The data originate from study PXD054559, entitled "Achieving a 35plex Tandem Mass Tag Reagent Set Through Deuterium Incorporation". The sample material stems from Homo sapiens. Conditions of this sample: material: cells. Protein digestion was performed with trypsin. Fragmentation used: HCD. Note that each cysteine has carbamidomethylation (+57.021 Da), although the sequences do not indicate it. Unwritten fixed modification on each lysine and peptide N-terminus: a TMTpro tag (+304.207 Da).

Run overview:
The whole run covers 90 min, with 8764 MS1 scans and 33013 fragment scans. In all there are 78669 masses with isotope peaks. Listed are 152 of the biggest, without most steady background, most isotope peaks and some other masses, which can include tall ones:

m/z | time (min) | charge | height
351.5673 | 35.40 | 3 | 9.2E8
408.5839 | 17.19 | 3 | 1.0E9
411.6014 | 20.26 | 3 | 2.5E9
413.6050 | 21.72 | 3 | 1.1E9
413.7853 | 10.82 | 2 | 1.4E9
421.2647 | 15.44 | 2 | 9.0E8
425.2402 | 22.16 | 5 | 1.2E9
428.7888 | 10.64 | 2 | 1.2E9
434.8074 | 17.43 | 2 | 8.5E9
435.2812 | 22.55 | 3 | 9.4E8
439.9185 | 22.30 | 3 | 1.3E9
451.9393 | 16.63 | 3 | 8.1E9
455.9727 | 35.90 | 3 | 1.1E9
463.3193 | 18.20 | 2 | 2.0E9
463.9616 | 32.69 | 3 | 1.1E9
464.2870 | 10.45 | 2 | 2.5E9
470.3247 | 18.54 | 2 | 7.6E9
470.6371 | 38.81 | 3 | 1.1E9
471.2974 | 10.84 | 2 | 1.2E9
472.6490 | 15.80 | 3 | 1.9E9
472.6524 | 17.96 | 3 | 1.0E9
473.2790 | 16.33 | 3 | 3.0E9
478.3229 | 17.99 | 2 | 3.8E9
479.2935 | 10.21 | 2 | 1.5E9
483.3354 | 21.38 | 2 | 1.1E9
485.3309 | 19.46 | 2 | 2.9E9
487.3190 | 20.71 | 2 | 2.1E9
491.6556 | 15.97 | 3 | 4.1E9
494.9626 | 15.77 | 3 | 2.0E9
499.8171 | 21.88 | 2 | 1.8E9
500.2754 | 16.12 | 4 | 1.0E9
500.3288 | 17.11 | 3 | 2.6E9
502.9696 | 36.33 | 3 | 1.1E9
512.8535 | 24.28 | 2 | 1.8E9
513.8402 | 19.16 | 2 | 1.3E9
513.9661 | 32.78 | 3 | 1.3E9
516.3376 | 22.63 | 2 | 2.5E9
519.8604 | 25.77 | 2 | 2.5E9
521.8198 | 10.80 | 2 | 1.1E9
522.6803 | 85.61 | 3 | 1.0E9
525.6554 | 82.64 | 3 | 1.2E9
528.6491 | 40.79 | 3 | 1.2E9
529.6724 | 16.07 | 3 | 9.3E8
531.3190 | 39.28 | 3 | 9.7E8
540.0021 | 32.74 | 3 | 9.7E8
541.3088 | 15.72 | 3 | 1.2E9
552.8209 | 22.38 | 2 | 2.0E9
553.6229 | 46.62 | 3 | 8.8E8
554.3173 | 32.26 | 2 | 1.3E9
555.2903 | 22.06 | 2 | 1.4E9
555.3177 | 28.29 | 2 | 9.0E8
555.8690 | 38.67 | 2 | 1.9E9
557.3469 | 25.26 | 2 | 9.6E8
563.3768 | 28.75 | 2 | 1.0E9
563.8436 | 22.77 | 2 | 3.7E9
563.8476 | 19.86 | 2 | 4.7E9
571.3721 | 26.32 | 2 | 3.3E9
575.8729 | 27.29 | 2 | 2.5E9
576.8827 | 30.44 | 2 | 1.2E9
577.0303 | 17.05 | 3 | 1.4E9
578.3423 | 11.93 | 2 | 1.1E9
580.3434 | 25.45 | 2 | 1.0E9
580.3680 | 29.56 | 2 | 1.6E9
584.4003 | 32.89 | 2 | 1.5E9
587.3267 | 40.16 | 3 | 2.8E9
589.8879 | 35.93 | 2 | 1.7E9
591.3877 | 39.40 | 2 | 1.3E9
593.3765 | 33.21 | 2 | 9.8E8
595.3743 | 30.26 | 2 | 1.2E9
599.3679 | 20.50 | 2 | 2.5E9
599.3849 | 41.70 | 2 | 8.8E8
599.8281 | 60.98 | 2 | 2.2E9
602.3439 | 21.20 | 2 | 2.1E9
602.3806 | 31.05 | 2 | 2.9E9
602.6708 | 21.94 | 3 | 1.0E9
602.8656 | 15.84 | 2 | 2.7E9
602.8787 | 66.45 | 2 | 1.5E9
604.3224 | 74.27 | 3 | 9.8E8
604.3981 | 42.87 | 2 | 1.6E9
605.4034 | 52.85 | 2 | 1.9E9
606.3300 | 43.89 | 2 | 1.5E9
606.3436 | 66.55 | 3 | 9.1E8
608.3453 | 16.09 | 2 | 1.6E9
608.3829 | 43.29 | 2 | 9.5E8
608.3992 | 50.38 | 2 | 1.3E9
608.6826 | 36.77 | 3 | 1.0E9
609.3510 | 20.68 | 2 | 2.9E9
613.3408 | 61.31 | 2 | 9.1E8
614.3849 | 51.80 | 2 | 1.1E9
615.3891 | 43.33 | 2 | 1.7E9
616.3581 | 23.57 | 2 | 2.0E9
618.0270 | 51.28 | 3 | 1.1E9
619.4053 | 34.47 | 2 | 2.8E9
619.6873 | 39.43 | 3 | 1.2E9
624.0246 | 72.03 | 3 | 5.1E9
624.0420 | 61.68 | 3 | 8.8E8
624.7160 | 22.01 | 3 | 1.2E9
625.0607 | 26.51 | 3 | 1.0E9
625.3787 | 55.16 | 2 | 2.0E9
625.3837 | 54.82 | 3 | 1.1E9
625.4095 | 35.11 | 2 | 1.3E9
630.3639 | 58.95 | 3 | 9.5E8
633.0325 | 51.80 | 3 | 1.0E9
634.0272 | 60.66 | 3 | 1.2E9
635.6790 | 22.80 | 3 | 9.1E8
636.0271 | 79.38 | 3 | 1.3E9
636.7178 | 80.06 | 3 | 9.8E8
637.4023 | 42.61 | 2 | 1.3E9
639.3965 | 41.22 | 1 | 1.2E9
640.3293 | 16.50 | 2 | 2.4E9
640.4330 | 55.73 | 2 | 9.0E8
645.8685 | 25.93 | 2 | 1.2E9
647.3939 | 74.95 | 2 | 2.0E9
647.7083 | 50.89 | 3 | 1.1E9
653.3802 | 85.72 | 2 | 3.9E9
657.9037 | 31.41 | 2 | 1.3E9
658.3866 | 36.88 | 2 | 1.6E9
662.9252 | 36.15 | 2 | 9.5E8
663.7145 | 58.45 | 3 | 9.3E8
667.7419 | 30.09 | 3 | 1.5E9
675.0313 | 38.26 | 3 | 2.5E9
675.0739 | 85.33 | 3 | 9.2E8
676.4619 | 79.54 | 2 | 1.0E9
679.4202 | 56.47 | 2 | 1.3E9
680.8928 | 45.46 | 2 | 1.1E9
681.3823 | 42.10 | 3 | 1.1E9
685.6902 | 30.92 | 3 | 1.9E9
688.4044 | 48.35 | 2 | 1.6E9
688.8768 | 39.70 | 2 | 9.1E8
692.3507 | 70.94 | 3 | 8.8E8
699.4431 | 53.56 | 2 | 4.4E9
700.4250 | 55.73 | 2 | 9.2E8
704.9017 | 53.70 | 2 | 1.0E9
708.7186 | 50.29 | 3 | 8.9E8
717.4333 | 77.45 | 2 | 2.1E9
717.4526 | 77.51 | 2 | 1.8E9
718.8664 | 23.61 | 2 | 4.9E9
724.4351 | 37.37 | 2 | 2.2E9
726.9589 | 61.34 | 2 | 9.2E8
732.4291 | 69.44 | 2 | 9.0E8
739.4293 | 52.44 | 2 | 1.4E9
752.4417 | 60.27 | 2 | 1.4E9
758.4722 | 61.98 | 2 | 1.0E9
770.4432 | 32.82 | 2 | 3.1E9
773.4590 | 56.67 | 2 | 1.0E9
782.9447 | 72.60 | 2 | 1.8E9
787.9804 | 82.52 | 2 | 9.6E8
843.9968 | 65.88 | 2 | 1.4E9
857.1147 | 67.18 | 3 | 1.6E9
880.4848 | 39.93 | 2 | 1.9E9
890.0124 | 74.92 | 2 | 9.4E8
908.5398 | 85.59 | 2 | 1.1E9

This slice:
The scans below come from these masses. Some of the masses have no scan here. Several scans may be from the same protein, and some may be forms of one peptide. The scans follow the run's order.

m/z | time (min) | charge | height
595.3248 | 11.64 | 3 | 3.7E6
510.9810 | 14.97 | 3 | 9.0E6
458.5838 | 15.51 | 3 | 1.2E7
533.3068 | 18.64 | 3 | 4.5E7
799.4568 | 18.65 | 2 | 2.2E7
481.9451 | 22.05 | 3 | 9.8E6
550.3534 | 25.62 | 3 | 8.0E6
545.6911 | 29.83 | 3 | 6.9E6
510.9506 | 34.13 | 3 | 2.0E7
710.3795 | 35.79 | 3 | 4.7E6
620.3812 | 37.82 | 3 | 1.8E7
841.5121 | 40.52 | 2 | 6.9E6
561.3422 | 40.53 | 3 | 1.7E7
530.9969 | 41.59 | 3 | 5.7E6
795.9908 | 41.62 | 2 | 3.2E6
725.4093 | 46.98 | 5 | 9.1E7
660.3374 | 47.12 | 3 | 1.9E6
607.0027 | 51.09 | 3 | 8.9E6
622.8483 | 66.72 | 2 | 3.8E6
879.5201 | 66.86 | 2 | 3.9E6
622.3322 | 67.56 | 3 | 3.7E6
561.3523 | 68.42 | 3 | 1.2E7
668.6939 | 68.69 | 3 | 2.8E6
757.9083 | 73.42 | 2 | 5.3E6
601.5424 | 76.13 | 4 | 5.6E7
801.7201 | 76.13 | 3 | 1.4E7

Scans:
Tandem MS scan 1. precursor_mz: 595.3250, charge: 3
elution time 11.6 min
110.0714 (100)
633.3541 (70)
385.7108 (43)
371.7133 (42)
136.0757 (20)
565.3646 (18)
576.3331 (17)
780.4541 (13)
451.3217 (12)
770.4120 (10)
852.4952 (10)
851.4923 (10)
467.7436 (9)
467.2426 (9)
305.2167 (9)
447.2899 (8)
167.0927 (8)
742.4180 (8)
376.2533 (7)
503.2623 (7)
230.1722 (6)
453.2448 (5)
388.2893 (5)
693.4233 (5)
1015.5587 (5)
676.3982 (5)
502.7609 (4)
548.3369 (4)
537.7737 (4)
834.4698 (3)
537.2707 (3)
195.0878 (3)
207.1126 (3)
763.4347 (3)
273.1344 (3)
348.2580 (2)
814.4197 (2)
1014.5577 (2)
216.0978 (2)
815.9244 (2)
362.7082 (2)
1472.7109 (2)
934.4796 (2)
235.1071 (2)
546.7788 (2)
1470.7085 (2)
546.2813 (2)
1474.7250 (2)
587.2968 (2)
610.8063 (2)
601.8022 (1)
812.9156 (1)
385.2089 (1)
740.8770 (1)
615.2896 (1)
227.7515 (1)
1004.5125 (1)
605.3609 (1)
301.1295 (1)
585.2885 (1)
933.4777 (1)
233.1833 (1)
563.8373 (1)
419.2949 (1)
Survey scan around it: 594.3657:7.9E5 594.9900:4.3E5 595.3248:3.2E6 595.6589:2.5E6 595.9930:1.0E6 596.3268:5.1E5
ID: AAEGHYASQNK - confident
Fragment assignments:
ion	m/z
Imm-H	110.0714
Imm-Y	136.0757
int. GH-CO	167.0927
int. GH	195.0878
int. YA-CO	207.1126
int. SQ	216.0978
int. YA	235.1071
int. HY-CO	273.1344
int. HY	301.1295
whole tag	305.2167
a1	348.2580
b1	376.2533
b5++	385.7108
a2	419.2949
b2	447.2899
y1	451.3217
b6++	467.2426
b6++ 13C	467.7436
b7++	502.7609
b8-H2O++	537.2707
b8-H2O++ 13C	537.7737
b8++	546.2813
b8++ 13C	546.7788
a3	548.3369
y2	565.3646
b3	576.3331
a4	605.3609
b4	633.3541
y3-NH3	676.3982
y3	693.4233
a5	742.4180
y4-NH3	763.4347
b5	770.4120
y4	780.4541
y5-NH3	834.4698
y5	851.4923
y5 13C	852.4952
b6	933.4777
b7	1004.5125
y6	1014.5577

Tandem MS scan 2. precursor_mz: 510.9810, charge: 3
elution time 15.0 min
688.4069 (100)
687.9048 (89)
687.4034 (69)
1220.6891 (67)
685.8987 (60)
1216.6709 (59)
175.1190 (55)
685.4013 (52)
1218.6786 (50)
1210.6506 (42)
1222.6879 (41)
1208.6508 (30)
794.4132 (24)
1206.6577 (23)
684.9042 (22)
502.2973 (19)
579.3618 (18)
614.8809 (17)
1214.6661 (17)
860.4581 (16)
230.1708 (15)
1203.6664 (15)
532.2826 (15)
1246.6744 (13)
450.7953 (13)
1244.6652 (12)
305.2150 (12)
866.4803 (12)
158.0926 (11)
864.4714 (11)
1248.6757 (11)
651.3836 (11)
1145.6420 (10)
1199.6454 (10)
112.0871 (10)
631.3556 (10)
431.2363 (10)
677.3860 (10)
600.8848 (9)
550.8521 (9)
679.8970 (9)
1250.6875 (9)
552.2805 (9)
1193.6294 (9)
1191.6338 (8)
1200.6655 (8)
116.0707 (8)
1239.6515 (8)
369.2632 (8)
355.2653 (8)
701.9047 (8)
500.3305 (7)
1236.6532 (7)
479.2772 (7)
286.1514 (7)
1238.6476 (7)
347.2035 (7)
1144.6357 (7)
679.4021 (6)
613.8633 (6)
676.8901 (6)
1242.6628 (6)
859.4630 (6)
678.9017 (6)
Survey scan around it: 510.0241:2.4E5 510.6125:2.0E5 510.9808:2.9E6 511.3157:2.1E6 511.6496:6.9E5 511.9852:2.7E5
ID: KYVTGAQR - confident
Fragment assignments:
ion	m/z
Imm-R-NH3	112.0871
y1-NH3	158.0926
y1	175.1190
y2-NH3	286.1514
whole tag	305.2150
b1++	369.2632
y4	431.2363
b2++	450.7953
b3++	500.3305
y5	532.2826
b4++	550.8521
b5++	579.3618
b6++	614.8809
y6	631.3556
b7++	678.9017
b7++ 13C	679.4021
y7	794.4132

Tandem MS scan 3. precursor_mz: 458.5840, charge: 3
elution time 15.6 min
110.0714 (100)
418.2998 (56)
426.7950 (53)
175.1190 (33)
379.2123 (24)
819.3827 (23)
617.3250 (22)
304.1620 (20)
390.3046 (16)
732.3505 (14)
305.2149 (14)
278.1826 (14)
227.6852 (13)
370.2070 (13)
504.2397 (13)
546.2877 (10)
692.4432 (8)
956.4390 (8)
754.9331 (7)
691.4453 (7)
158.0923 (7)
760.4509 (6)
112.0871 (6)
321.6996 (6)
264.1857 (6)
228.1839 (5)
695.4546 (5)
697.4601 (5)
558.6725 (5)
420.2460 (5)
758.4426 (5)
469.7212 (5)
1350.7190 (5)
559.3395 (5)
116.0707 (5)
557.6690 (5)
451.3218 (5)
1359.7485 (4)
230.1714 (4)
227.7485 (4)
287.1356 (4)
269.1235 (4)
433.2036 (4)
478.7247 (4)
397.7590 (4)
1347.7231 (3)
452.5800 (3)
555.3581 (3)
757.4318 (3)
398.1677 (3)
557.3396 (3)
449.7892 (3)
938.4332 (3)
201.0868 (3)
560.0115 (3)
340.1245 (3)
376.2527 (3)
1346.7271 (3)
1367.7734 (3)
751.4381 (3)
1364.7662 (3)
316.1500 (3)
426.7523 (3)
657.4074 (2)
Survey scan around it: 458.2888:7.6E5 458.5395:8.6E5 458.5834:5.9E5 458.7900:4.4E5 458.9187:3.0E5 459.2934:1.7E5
ID: IHSDLAEER - confident
Fragment assignments:
ion	m/z
Imm-H	110.0714
Imm-R-NH3	112.0871
y1-NH3	158.0923
y1	175.1190
int. AE	201.0868
b2++	278.1826
y2-NH3	287.1356
y2	304.1620
whole tag	305.2149
int. SDL	316.1500
b3++	321.6996
int. HSD	340.1245
b4-H2O++	370.2070
b4++	379.2123
a1	390.3046
b1	418.2998
b5-H2O++	426.7523
y3	433.2036
p-H2O+++	452.5800
y8-H2O++	469.7212
y8++	478.7247
y4	504.2397
b2	555.3581
y5	617.3250
y6	732.3505
y7	819.3827
y8-H2O	938.4332
y8	956.4390

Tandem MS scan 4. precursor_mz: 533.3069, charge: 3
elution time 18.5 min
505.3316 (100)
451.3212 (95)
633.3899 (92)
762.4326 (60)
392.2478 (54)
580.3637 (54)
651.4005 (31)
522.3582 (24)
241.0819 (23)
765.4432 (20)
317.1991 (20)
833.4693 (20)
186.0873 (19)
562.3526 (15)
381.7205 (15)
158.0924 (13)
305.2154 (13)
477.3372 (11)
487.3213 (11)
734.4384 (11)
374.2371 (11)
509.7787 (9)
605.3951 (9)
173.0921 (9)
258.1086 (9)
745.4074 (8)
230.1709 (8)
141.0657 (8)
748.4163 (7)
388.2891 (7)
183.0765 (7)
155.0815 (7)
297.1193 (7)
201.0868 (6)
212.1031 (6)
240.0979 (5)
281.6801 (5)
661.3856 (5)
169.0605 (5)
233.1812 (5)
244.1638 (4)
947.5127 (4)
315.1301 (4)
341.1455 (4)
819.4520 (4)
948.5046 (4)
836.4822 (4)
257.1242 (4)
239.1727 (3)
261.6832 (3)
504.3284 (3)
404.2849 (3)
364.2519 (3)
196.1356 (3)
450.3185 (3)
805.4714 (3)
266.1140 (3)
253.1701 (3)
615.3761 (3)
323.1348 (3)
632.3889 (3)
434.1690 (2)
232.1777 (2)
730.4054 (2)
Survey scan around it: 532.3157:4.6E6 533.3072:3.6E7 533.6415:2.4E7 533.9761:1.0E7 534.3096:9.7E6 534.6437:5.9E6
ID: SLQEANAEK - confident
Fragment assignments:
ion	m/z
int. AN-CO	158.0924
int. EA-CO	173.0921
int. EA-H2O	183.0765
int. AN	186.0873
int. EA	201.0868
int. QE-H2O	240.0979
int. ANA	257.1242
int. QE	258.1086
y2-H2O++	281.6801
int. EAN-H2O	297.1193
whole tag	305.2154
int. EAN	315.1301
y3-H2O++	317.1991
a1	364.2519
b1	392.2478
y1	451.3212
a2	477.3372
b2-H2O	487.3213
b2	505.3316
y2-H2O	562.3526
y2	580.3637
a3	605.3951
b3-H2O	615.3761
b3	633.3899
y3	651.4005
a4	734.4384
b4-NH3	745.4074
y4-NH3	748.4163
b4	762.4326
y4	765.4432
a5	805.4714
y5-NH3	819.4520
b5	833.4693
y5	836.4822
b6	947.5127
y6-NH3	948.5046

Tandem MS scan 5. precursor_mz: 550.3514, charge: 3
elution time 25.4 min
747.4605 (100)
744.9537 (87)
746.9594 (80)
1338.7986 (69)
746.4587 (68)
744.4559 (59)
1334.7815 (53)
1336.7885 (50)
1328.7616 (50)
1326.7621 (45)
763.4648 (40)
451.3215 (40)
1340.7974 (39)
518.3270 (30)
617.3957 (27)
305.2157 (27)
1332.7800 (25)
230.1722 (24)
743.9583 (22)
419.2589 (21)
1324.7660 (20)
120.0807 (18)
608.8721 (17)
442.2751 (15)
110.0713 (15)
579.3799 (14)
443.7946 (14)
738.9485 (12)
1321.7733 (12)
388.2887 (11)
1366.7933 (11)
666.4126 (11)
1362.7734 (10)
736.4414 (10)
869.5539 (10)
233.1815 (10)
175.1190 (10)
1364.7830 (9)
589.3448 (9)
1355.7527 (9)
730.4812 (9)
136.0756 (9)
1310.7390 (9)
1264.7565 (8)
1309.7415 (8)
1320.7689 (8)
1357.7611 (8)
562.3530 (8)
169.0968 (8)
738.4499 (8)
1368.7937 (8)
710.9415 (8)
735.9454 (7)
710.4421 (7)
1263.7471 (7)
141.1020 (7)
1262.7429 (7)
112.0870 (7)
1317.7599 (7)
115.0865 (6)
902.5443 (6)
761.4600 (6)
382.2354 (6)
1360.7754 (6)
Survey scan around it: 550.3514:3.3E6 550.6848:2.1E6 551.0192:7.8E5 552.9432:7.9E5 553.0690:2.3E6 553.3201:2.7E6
ID: NVVLRPSGAK - confident
Fragment assignments:
ion	m/z
Imm-R-NH3	112.0870
whole tag	305.2157
y5++	382.2354
b1	419.2589
b5++	443.7946
y1	451.3215
b2	518.3270
y3-NH3	562.3530
y3	579.3799
b3	617.3957
y4	666.4126
b4	730.4812
y5	763.4648
b5-NH3	869.5539
y6-NH3	902.5443

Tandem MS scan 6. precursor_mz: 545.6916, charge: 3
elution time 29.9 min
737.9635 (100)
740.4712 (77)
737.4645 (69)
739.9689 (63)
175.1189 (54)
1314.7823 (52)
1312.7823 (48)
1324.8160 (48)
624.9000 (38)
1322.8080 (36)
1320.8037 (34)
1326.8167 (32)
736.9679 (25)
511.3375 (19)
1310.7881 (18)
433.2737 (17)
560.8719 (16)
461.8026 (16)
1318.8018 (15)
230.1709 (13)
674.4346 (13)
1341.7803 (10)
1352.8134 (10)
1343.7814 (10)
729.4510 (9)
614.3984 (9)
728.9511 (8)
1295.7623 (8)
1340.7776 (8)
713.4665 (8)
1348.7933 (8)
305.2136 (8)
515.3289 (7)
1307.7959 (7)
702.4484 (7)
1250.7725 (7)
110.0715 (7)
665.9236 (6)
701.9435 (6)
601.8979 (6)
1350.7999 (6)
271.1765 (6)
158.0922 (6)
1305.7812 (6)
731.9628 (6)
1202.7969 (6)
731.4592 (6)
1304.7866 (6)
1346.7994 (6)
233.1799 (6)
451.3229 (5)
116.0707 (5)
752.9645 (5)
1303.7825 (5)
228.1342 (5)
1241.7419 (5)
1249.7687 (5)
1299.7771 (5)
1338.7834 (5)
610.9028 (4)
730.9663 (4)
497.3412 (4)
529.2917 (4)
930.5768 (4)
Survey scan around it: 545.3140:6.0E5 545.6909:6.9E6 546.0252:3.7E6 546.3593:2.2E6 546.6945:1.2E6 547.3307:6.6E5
ID: QGKVVQVIR - confident
Fragment assignments:
ion	m/z
y1-NH3	158.0922
y1	175.1189
y2-NH3	271.1765
whole tag	305.2136
b1	433.2737
b3++	461.8026
b4++	511.3375
y4	515.3289
b5++	560.8719
y8++	601.8979
y5	614.3984
b6++	624.9000
b7-NH3++	665.9236
b7++	674.4346
y6	713.4665
y8	1202.7969

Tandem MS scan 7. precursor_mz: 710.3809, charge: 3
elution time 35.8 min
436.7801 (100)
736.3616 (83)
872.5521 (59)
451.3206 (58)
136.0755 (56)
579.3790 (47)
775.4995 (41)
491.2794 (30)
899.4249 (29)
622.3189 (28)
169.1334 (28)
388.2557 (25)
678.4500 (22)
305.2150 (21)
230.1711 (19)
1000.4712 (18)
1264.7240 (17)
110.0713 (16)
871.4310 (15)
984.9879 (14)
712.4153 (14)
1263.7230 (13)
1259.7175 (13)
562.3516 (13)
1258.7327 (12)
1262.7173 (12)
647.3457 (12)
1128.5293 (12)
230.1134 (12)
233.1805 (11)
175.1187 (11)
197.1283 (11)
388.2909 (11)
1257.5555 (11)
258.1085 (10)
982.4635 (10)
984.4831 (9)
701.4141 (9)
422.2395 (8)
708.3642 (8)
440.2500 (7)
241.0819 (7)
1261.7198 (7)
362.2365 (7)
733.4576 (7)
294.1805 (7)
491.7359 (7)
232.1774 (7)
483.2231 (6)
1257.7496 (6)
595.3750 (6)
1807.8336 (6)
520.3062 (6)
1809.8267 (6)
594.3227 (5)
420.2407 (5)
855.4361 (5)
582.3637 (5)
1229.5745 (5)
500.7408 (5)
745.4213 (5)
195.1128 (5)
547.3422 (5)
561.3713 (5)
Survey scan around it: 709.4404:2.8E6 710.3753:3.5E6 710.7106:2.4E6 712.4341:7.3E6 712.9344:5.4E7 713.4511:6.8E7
ID: GEMNYTQEPPVQK - confident
Fragment assignments:
ion	m/z
Imm-Y	136.0755
int. PV-CO	169.1334
int. PP	195.1128
int. PV	197.1283
int. TQ	230.1134
int. QE	258.1085
int. PPV	294.1805
whole tag	305.2150
b1	362.2365
y4++	388.2557
int. PPVQ	422.2395
y5++	436.7801
y1	451.3206
b2	491.2794
y2-H2O	561.3713
y2-NH3	562.3516
y2	579.3790
a3	594.3227
b3	622.3189
y3	678.4500
a4	708.3642
b4	736.3616
y4	775.4995
a5	871.4310
y5	872.5521
b5	899.4249
b6-H2O	982.4635
b6	1000.4712
b7	1128.5293

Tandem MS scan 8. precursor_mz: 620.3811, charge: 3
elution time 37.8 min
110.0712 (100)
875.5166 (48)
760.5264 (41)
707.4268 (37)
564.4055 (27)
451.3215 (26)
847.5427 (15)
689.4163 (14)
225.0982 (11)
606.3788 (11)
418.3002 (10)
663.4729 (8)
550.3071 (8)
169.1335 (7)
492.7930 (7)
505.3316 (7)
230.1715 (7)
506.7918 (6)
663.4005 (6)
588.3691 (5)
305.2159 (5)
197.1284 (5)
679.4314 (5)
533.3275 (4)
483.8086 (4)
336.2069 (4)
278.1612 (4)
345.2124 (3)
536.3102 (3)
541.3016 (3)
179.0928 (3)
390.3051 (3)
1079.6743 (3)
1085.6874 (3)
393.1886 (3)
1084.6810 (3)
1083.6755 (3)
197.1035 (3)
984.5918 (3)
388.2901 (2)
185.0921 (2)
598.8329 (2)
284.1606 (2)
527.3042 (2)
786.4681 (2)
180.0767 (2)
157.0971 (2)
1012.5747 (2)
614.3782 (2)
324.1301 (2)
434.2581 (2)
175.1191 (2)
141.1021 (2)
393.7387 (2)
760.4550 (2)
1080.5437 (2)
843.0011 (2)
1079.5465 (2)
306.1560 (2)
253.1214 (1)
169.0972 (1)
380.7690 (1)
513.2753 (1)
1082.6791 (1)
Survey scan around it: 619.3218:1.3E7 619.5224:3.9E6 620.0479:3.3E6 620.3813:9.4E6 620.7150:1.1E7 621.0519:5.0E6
ID: LSTTPAHSPVLK - confident
Fragment assignments:
ion	m/z
Imm-H	110.0712
int. PA-CO	141.1021
int. SP-CO	157.0971
int. PA	169.0972
int. PV-CO	169.1335
int. SP	185.0921
int. HS-CO	197.1035
int. PV	197.1284
int. HS	225.0982
int. SPV	284.1606
whole tag	305.2159
int. PAH	306.1560
y4++	380.7690
a1	390.3051
int. PAHS	393.1886
b1	418.3002
y1	451.3215
y6-H2O++	483.8086
b2	505.3316
b7++	506.7918
b8-H2O++	541.3016
b8++	550.3071
y2	564.4055
b3-H2O	588.3691
b9++	598.8329
b3	606.3788
p-H2O+++	614.3782
y3	663.4729
a4	679.4314
b4-H2O	689.4163
b4	707.4268
y4	760.5264
b5-H2O	786.4681
b6	875.5166
b7	1012.5747

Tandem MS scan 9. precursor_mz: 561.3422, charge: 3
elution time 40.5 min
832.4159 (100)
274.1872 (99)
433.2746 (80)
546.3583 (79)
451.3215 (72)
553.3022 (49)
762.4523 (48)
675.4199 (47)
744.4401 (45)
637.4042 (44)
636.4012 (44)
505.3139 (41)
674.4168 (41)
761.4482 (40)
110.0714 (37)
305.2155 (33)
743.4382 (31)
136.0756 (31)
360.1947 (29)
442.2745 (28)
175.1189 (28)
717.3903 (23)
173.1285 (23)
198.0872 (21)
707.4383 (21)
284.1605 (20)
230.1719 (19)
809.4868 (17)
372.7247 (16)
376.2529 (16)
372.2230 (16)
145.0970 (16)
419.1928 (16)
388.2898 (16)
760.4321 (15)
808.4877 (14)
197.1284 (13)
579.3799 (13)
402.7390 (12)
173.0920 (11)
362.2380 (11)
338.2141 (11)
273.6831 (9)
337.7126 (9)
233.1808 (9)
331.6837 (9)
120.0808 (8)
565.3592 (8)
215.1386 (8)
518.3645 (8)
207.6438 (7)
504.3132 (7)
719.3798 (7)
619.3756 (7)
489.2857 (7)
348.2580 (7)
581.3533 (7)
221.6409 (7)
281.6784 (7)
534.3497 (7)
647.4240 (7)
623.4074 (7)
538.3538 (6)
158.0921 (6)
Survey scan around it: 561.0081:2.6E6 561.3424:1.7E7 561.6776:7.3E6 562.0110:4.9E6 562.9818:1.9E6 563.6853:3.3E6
ID: GALQSITAGQK - confident
Fragment assignments:
ion	m/z
y2-NH3++	281.6784
whole tag	305.2155
b1	362.2380
b2	433.2746
y1	451.3215
a3	518.3645
b3	546.3583
y2	579.3799
y3-NH3	619.3756
y3	636.4012
b4	674.4168
y4	707.4383
b5-H2O	743.4382
b5	761.4482
y5	808.4877

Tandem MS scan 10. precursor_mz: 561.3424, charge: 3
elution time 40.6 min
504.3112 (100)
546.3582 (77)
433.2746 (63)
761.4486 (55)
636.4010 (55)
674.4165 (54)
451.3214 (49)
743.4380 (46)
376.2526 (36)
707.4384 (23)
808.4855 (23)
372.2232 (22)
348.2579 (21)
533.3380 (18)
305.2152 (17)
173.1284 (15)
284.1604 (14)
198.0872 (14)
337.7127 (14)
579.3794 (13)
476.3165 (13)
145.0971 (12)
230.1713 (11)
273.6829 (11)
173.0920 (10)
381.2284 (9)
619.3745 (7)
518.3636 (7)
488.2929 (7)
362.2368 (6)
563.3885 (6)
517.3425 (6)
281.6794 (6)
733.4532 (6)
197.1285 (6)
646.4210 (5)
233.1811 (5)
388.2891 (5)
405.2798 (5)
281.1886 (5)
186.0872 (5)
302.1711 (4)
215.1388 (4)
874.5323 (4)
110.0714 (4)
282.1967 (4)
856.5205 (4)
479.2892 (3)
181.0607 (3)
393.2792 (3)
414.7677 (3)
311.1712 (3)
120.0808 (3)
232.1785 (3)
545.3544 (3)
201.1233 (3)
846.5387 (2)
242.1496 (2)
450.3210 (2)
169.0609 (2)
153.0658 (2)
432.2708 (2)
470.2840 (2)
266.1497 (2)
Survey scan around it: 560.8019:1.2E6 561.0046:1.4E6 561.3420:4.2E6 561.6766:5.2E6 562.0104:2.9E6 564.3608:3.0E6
Same precursor as scan 9 and at about the same time. Recurring here: scan 9's b3, b4, b5, y1, y2, y3, y4 and y5.
ID: GALQSITAGQK - confident
Fragment assignments:
ion	m/z
int. TA-CO	145.0971
int. TA	173.0920
int. SI-CO	173.1284
int. GQ	186.0872
int. IT-H2O	197.1285
int. SI	201.1233
int. IT	215.1388
int. LQ	242.1496
y2-NH3++	281.6794
int. SIT-H2O	284.1604
int. SIT	302.1711
whole tag	305.2152
b1	362.2368
a2	405.2798
b2	433.2746
y1	451.3214
a3	518.3636
b3	546.3582
y2	579.3794
y3-NH3	619.3745
y3	636.4010
a4	646.4210
b4	674.4165
y4	707.4384
a5	733.4532
b5-H2O	743.4380
b5	761.4486
y5	808.4855
a6	846.5387
b6-H2O	856.5205
b6	874.5323

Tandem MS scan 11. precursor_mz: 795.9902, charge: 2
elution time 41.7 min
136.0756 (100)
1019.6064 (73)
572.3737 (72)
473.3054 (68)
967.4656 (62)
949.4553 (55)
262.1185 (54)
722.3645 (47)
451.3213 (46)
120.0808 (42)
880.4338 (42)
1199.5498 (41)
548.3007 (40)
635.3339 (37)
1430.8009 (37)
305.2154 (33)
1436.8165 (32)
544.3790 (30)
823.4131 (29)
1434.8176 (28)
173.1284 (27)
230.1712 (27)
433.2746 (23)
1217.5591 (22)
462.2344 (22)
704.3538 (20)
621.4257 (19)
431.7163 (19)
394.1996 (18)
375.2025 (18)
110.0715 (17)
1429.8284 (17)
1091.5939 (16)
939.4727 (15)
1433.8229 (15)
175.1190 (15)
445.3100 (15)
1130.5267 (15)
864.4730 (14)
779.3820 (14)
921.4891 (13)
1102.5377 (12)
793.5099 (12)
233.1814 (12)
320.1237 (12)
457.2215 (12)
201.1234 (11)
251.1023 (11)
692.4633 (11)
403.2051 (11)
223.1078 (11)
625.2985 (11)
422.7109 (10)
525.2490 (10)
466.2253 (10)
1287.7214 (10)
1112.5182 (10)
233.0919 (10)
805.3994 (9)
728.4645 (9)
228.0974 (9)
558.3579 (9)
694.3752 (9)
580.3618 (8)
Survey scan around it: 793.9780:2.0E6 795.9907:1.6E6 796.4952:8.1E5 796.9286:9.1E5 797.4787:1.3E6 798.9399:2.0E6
ID: PAVPETAGIK - confident
Fragment assignments:
ion	m/z
whole tag	305.2154
a2	445.3100
y1	451.3213
b2	473.3054
a3	544.3790
b3	572.3737
y3	621.4257
y4	692.4633
y5	793.5099
y7	1019.6064

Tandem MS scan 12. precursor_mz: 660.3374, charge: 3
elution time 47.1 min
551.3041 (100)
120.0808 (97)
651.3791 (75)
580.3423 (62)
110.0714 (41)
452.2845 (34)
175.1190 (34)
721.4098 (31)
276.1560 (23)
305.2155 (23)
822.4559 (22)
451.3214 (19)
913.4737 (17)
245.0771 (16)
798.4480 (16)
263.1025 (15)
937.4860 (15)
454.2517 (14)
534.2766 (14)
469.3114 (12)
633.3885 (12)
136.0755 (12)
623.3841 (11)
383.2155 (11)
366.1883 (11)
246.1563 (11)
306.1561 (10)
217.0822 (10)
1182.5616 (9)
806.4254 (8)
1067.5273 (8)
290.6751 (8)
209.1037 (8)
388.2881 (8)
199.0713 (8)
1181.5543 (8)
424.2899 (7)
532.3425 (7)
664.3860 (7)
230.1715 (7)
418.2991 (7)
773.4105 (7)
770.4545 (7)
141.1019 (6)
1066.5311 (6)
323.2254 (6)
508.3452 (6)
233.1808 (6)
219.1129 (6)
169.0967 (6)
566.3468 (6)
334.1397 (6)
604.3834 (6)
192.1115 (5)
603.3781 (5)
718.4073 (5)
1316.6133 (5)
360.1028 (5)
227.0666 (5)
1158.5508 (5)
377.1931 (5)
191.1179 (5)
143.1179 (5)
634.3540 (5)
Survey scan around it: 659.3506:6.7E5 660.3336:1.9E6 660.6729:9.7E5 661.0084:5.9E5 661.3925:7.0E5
ID: FQAFDEDTGLPAHAR - confident
Fragment assignments:
ion	m/z
Imm-H	110.0714
Imm-F	120.0808
int. PA-CO	141.1019
int. PA	169.0967
y1	175.1190
int. AF-CO	191.1179
y3++	192.1115
int. DT-H2O	199.0713
int. AH	209.1037
int. DT	217.0822
int. AF	219.1129
int. DE-H2O	227.0666
int. DE	245.0771
y2	246.1563
int. FD	263.1025
y5++	276.1560
whole tag	305.2155
int. PAH	306.1561
int. AFD	334.1397
int. DED	360.1028
y3-NH3	366.1883
int. PAHA	377.1931
y3	383.2155
a1	424.2899
b1	452.2845
y4	454.2517
y5-NH3	534.2766
y5	551.3041
b2	580.3423
a3	623.3841
b3-NH3	634.3540
b3	651.3791
y6	664.3860
y7	721.4098
a4	770.4545
b4	798.4480
y8	822.4559
b5	913.4737
y9	937.4860
y10	1066.5311
y10 13C	1067.5273
y11	1181.5543
y11 13C	1182.5616

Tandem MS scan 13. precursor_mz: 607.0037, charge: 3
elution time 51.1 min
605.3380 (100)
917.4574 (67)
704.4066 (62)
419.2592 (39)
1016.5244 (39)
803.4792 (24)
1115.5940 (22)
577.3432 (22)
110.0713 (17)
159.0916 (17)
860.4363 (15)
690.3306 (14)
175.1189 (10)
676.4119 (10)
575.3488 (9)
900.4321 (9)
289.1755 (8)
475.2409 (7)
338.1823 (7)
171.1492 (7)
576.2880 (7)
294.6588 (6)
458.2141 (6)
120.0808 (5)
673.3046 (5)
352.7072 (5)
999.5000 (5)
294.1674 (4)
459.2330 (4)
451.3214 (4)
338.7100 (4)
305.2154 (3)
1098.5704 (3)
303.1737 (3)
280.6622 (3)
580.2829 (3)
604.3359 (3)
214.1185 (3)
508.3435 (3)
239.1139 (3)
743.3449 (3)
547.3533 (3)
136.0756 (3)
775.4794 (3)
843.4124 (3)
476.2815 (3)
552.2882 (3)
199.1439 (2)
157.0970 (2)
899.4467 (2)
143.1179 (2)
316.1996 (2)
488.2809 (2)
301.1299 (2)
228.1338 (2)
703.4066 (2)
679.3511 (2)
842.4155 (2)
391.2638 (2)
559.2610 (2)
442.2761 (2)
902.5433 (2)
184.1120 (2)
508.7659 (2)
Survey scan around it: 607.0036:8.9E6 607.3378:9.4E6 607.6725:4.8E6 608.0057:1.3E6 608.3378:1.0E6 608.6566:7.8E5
ID: NWVVVGGLNTHYR - confident
Fragment assignments:
ion	m/z
Imm-H	110.0713
Imm-Y	136.0756
int. VG	157.0970
Imm-W	159.0916
int. VV-CO	171.1492
y1	175.1189
int. VV	199.1439
int. VGG	214.1185
int. LN	228.1338
int. TH	239.1139
int. HY	301.1299
whole tag	305.2154
y2	338.1823
a1	391.2638
b1	419.2592
y3-NH3	458.2141
y8++	459.2330
y3	475.2409
y9++	508.7659
y4-NH3	559.2610
y4	576.2880
a2	577.3432
b2	605.3380
y5-NH3	673.3046
a3	676.4119
y5	690.3306
b3	704.4066
a4	775.4794
b4	803.4792
y7-NH3	843.4124
y7	860.4363
y8-H2O	899.4467
y8-NH3	900.4321
b5	902.5433
y8	917.4574
y9-NH3	999.5000
y9	1016.5244
y10-NH3	1098.5704
y10	1115.5940

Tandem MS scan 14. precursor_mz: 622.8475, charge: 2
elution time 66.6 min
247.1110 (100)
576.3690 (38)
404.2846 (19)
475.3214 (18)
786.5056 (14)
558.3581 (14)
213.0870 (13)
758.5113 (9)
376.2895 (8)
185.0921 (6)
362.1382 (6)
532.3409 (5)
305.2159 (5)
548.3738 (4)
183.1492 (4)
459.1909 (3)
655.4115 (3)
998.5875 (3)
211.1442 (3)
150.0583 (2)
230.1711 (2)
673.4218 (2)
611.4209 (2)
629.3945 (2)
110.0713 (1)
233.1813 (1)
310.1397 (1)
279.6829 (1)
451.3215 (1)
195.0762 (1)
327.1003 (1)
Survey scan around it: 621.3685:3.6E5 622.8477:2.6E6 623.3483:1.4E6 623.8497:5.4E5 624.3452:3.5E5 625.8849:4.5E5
ID: VATPLPDPM - confident
Fragment assignments:
ion	m/z
y1	150.0583
int. PL-CO	183.1492
int. PD-CO	185.0921
int. PL	211.1442
int. PD	213.0870
y2	247.1110
whole tag	305.2159
int. PDP	310.1397
y3	362.1382
a1	376.2895
b1	404.2846
y4	459.1909
b2	475.3214
a3	548.3738
b3-H2O	558.3581
b3	576.3690
b4-H2O	655.4115
b4	673.4218
a5	758.5113
b5	786.5056
b7	998.5875

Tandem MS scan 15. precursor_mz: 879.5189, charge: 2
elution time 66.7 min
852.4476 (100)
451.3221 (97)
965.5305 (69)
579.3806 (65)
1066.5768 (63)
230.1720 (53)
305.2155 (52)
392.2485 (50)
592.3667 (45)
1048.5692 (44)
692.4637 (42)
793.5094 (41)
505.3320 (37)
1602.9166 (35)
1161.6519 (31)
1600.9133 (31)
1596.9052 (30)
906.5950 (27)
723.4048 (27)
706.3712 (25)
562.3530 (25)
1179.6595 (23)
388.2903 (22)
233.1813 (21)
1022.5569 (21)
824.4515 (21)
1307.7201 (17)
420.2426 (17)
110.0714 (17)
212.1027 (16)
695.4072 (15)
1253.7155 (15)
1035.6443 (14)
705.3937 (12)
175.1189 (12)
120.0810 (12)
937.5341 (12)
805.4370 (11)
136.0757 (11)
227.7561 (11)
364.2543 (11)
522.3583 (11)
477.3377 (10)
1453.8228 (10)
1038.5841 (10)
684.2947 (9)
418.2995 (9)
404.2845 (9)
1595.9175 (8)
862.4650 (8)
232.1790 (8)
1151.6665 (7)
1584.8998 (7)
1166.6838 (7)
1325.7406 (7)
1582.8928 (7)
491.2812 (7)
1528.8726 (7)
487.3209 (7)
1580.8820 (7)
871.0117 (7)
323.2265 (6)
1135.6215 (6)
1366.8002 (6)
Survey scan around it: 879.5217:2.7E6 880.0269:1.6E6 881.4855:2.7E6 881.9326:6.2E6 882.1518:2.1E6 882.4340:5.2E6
ID: SLSMELTIQK - confident
Fragment assignments:
ion	m/z
whole tag	305.2155
a1	364.2543
b1	392.2485
y1	451.3221
a2	477.3377
b2-H2O	487.3209
b2	505.3320
y2-NH3	562.3530
y2	579.3806
b3	592.3667
y3	692.4637
a4	695.4072
b4-H2O	705.3937
b4	723.4048
y4	793.5094
a5	824.4515
b5	852.4476
p-NH3++	871.0117
y5	906.5950
a6	937.5341
b6	965.5305
y6	1035.6443
a7	1038.5841
b7-H2O	1048.5692
b7	1066.5768
a8	1151.6665
b8-H2O	1161.6519
y7	1166.6838
b8	1179.6595
y8	1253.7155
b9	1307.7201
y9	1366.8002

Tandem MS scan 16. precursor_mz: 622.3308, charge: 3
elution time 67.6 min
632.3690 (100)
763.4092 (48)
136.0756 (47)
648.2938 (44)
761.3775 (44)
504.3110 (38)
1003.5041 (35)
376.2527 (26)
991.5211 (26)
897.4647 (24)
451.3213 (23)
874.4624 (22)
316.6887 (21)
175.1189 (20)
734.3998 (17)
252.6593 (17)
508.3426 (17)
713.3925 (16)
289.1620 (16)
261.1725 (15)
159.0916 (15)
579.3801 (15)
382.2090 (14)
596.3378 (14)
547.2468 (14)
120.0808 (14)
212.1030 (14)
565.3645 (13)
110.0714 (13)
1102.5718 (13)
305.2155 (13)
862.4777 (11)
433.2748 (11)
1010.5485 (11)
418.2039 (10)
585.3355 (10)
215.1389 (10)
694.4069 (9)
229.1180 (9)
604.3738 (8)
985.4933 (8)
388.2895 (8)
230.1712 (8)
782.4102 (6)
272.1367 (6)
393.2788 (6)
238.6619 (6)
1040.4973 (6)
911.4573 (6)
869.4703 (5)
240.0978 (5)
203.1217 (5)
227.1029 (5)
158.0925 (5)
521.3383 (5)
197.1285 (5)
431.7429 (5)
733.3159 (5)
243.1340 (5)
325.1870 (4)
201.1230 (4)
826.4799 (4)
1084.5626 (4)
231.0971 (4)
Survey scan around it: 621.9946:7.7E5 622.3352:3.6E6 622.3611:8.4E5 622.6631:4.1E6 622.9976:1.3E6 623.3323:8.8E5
ID: AQQMVEILTEENR - confident
Fragment assignments:
ion	m/z
y1-NH3	158.0925
y1	175.1189
int. LT-H2O	197.1285
int. VE-CO	201.1230
int. LT	215.1389
int. VE	229.1180
int. TE	231.0971
int. EI	243.1340
y2-NH3	272.1367
y2	289.1620
whole tag	305.2155
b1	376.2527
y3	418.2039
b2	504.3110
y4	547.2468
a3	604.3738
b3	632.3690
y5	648.2938
y6	761.3775
b4	763.4092
b5	862.4777
y7	874.4624
y8-H2O	985.4933
b6	991.5211
y8	1003.5041
y9-H2O	1084.5626
y9	1102.5718

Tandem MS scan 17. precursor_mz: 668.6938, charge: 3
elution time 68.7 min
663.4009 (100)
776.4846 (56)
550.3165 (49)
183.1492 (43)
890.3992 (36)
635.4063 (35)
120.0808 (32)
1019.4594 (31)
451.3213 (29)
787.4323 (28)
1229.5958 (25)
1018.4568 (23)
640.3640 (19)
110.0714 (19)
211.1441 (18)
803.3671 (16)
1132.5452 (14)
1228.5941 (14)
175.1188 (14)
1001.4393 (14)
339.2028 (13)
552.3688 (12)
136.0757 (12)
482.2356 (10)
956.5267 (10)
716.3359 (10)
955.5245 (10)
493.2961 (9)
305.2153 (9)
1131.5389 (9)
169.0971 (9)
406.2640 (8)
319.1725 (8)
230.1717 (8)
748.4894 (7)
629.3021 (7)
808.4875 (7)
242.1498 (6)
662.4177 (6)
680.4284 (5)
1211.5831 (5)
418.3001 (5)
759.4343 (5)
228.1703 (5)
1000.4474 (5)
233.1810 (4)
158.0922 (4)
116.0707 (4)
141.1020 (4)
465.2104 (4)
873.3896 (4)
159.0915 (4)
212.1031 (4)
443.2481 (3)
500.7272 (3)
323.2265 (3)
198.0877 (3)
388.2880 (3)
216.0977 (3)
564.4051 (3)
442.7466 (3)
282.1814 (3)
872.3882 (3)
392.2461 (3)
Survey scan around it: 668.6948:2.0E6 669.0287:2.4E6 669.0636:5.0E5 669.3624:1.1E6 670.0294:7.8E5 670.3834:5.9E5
ID: TSGLLPLQSSSFYGSR - confident
Fragment assignments:
ion	m/z
Imm-F	120.0808
Imm-Y	136.0757
y1-NH3	158.0922
y1	175.1188
int. LP-CO	183.1492
int. QS-H2O	198.0877
int. LP	211.1441
int. QS	216.0977
int. LQ	242.1498
whole tag	305.2153
y3	319.1725
int. PLQ	339.2028
b1	406.2640
y4-NH3	465.2104
y4	482.2356
b2	493.2961
y9-H2O++	500.7272
b3	550.3165
y5	629.3021
a4	635.4063
b4	663.4009
y6	716.3359
a5	748.4894
b5	776.4846
y7	803.3671
y8-H2O	872.3882
y8	890.3992
y9-H2O	1000.4474
y9-NH3	1001.4393
y9	1018.4568
y10	1131.5389
y11	1228.5941

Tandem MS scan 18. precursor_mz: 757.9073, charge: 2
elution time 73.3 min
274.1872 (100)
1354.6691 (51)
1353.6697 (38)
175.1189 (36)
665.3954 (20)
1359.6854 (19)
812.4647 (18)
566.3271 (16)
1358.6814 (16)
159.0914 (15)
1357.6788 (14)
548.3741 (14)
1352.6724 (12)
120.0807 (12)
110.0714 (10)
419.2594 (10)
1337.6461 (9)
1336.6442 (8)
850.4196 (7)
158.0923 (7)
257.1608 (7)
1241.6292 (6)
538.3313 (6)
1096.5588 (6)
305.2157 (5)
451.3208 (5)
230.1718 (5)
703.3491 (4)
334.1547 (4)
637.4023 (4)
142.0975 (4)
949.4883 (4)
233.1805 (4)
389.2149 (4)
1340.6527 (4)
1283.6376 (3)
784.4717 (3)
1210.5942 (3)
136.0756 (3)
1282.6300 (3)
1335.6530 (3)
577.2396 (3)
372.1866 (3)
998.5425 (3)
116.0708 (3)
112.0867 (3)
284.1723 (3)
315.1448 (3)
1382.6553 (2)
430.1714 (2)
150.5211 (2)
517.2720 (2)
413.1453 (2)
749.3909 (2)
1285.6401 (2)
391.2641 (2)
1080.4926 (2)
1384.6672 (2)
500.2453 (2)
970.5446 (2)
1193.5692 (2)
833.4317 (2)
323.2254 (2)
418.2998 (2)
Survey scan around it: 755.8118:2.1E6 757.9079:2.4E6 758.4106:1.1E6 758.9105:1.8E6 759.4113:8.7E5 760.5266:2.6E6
ID: NFVFWQDVR - confident
Fragment assignments:
ion	m/z
Imm-R-NH3	112.0867
Imm-F	120.0807
y1-NH3	158.0923
Imm-W	159.0914
y1	175.1189
y2-NH3	257.1608
y2	274.1872
whole tag	305.2157
int. WQ	315.1448
int. FW	334.1547
y3-NH3	372.1866
y3	389.2149
a1	391.2641
b1	419.2594
int. WQD	430.1714
y4-NH3	500.2453
y4	517.2720
a2	538.3313
b2	566.3271
int. FWQD	577.2396
a3	637.4023
b3	665.3954
y5	703.3491
p-NH3++	749.3909
a4	784.4717
b4	812.4647
y6	850.4196
y7	949.4883
a5	970.5446
b5	998.5425
y8	1096.5588
b7	1241.6292

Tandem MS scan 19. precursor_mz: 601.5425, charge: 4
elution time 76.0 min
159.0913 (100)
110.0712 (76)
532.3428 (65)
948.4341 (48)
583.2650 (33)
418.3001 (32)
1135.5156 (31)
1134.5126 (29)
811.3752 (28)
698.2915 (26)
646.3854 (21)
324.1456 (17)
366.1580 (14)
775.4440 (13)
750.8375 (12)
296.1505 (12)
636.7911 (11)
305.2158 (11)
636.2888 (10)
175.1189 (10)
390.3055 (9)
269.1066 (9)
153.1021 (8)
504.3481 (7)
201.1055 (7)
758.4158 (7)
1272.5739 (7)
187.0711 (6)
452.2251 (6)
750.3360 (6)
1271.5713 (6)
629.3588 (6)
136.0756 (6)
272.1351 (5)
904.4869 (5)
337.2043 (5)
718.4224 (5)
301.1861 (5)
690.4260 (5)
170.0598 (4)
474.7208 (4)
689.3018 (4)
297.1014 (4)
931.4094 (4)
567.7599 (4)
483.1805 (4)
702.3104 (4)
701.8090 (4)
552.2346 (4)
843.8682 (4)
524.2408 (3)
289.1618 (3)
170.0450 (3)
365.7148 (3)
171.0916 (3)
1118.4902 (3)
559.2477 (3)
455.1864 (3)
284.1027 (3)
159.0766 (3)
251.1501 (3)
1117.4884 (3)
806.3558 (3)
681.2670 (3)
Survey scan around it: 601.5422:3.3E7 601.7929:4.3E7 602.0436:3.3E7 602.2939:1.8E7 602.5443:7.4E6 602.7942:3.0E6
ID: LNWGEPMHWHLDMYNR - confident
Fragment assignments:
ion	m/z
Imm-H	110.0712
Imm-Y	136.0756
int. GE-CO	159.0766
Imm-W	159.0913
y1	175.1189
int. GE	187.0711
int. HL	251.1501
int. MH	269.1066
y2-NH3	272.1351
y2	289.1618
int. HW-CO	296.1505
whole tag	305.2158
int. HW	324.1456
int. PMH	366.1580
a1	390.3055
b1	418.3001
y3	452.2251
int. MHW	455.1864
y7++	474.7208
a2	504.3481
b2	532.3428
int. PMHW	552.2346
y8-NH3++	559.2477
y8++	567.7599
y4	583.2650
y9++	636.2888
y9++ 13C	636.7911
y5-NH3	681.2670
int. PMHWH	689.3018
a3	690.4260
y5	698.2915
y10++	701.8090
y10++ 13C	702.3104
b3	718.4224
y11++	750.3360
b4-NH3	758.4158
b4	775.4440
y6	811.3752
b5	904.4869
y7-NH3	931.4094
y7	948.4341
y8-NH3	1117.4884
y8-NH3 13C	1118.4902
y8	1134.5126
y8 13C	1135.5156
y9	1271.5713
y9 13C	1272.5739

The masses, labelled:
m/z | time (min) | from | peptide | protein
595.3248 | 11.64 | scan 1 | AAEGHYASQNK | AMOTL1
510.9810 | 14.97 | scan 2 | KYVTGAQR | ZW10
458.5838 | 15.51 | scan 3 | IHSDLAEER | DSG2
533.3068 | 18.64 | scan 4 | SLQEANAEK | DSG2
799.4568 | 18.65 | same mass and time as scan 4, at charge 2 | SLQEANAEK | DSG2
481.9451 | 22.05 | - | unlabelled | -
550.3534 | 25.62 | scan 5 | NVVLRPSGAK | USP37
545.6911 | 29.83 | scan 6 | QGKVVQVIR | MRPL24
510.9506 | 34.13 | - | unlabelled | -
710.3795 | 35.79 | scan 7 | GEMNYTQEPPVQK | OSBPL3
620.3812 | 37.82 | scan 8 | LSTTPAHSPVLK | AMOTL1
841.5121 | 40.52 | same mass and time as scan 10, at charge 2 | GALQSITAGQK | KDM4A
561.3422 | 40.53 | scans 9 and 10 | GALQSITAGQK | KDM4A
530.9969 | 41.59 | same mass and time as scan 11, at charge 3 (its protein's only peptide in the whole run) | PAVPETAGIK | DMAP1 (rests on one peptide)
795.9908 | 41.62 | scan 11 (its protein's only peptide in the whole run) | PAVPETAGIK | DMAP1 (rests on one peptide)
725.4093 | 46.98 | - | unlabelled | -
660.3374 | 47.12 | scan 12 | FQAFDEDTGLPAHAR | DSG2
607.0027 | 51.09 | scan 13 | NWVVVGGLNTHYR | MRPL24
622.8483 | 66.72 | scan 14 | VATPLPDPM | DSG2
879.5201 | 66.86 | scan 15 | SLSMELTIQK | ZW10
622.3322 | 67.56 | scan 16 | AQQMVEILTEENR | AMOTL1
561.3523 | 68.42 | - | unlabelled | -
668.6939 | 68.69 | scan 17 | TSGLLPLQSSSFYGSR | USP37
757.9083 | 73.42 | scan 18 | NFVFWQDVR | OSBPL3
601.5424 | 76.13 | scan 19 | LNWGEPMHWHLDMYNR | NDUFB8
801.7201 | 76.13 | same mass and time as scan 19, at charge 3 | LNWGEPMHWHLDMYNR | NDUFB8

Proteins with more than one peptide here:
- Scans 1, 8 and 16: 3 peptides of Angiomotin-like protein 1 (AMOTL1, Q8IY63). These scans cover residues 441-453, 541-551 and 899-910 of its 956 residues.
- Scans 2 and 15: 2 peptides of Centromere/kinetochore protein zw10 homolog (ZW10, O43264). These scans cover residues 130-137 and 161-170 of its 779 residues.
- Scans 3, 4, 12 and 14: 4 peptides of Desmoglein-2 (DSG2, Q14126). These scans cover residues 73-81, 413-427, 893-901 and 920-928 of its 1118 residues.
- Scans 5 and 17: 2 peptides of Ubiquitin carboxyl-terminal hydrolase 37 (USP37, Q86T82). These scans cover residues 59-68 and 258-273 of its 979 residues.
- Scans 6 and 13: 2 peptides of Large ribosomal subunit protein uL24m (MRPL24, Q96A35). These scans cover residues 73-81 and 84-96 of its 216 residues.
- Scans 7 and 18: 2 peptides of Oxysterol-binding protein-related protein 3 (OSBPL3, Q9H4L5). These scans cover residues 43-55 and 644-652 of its 887 residues.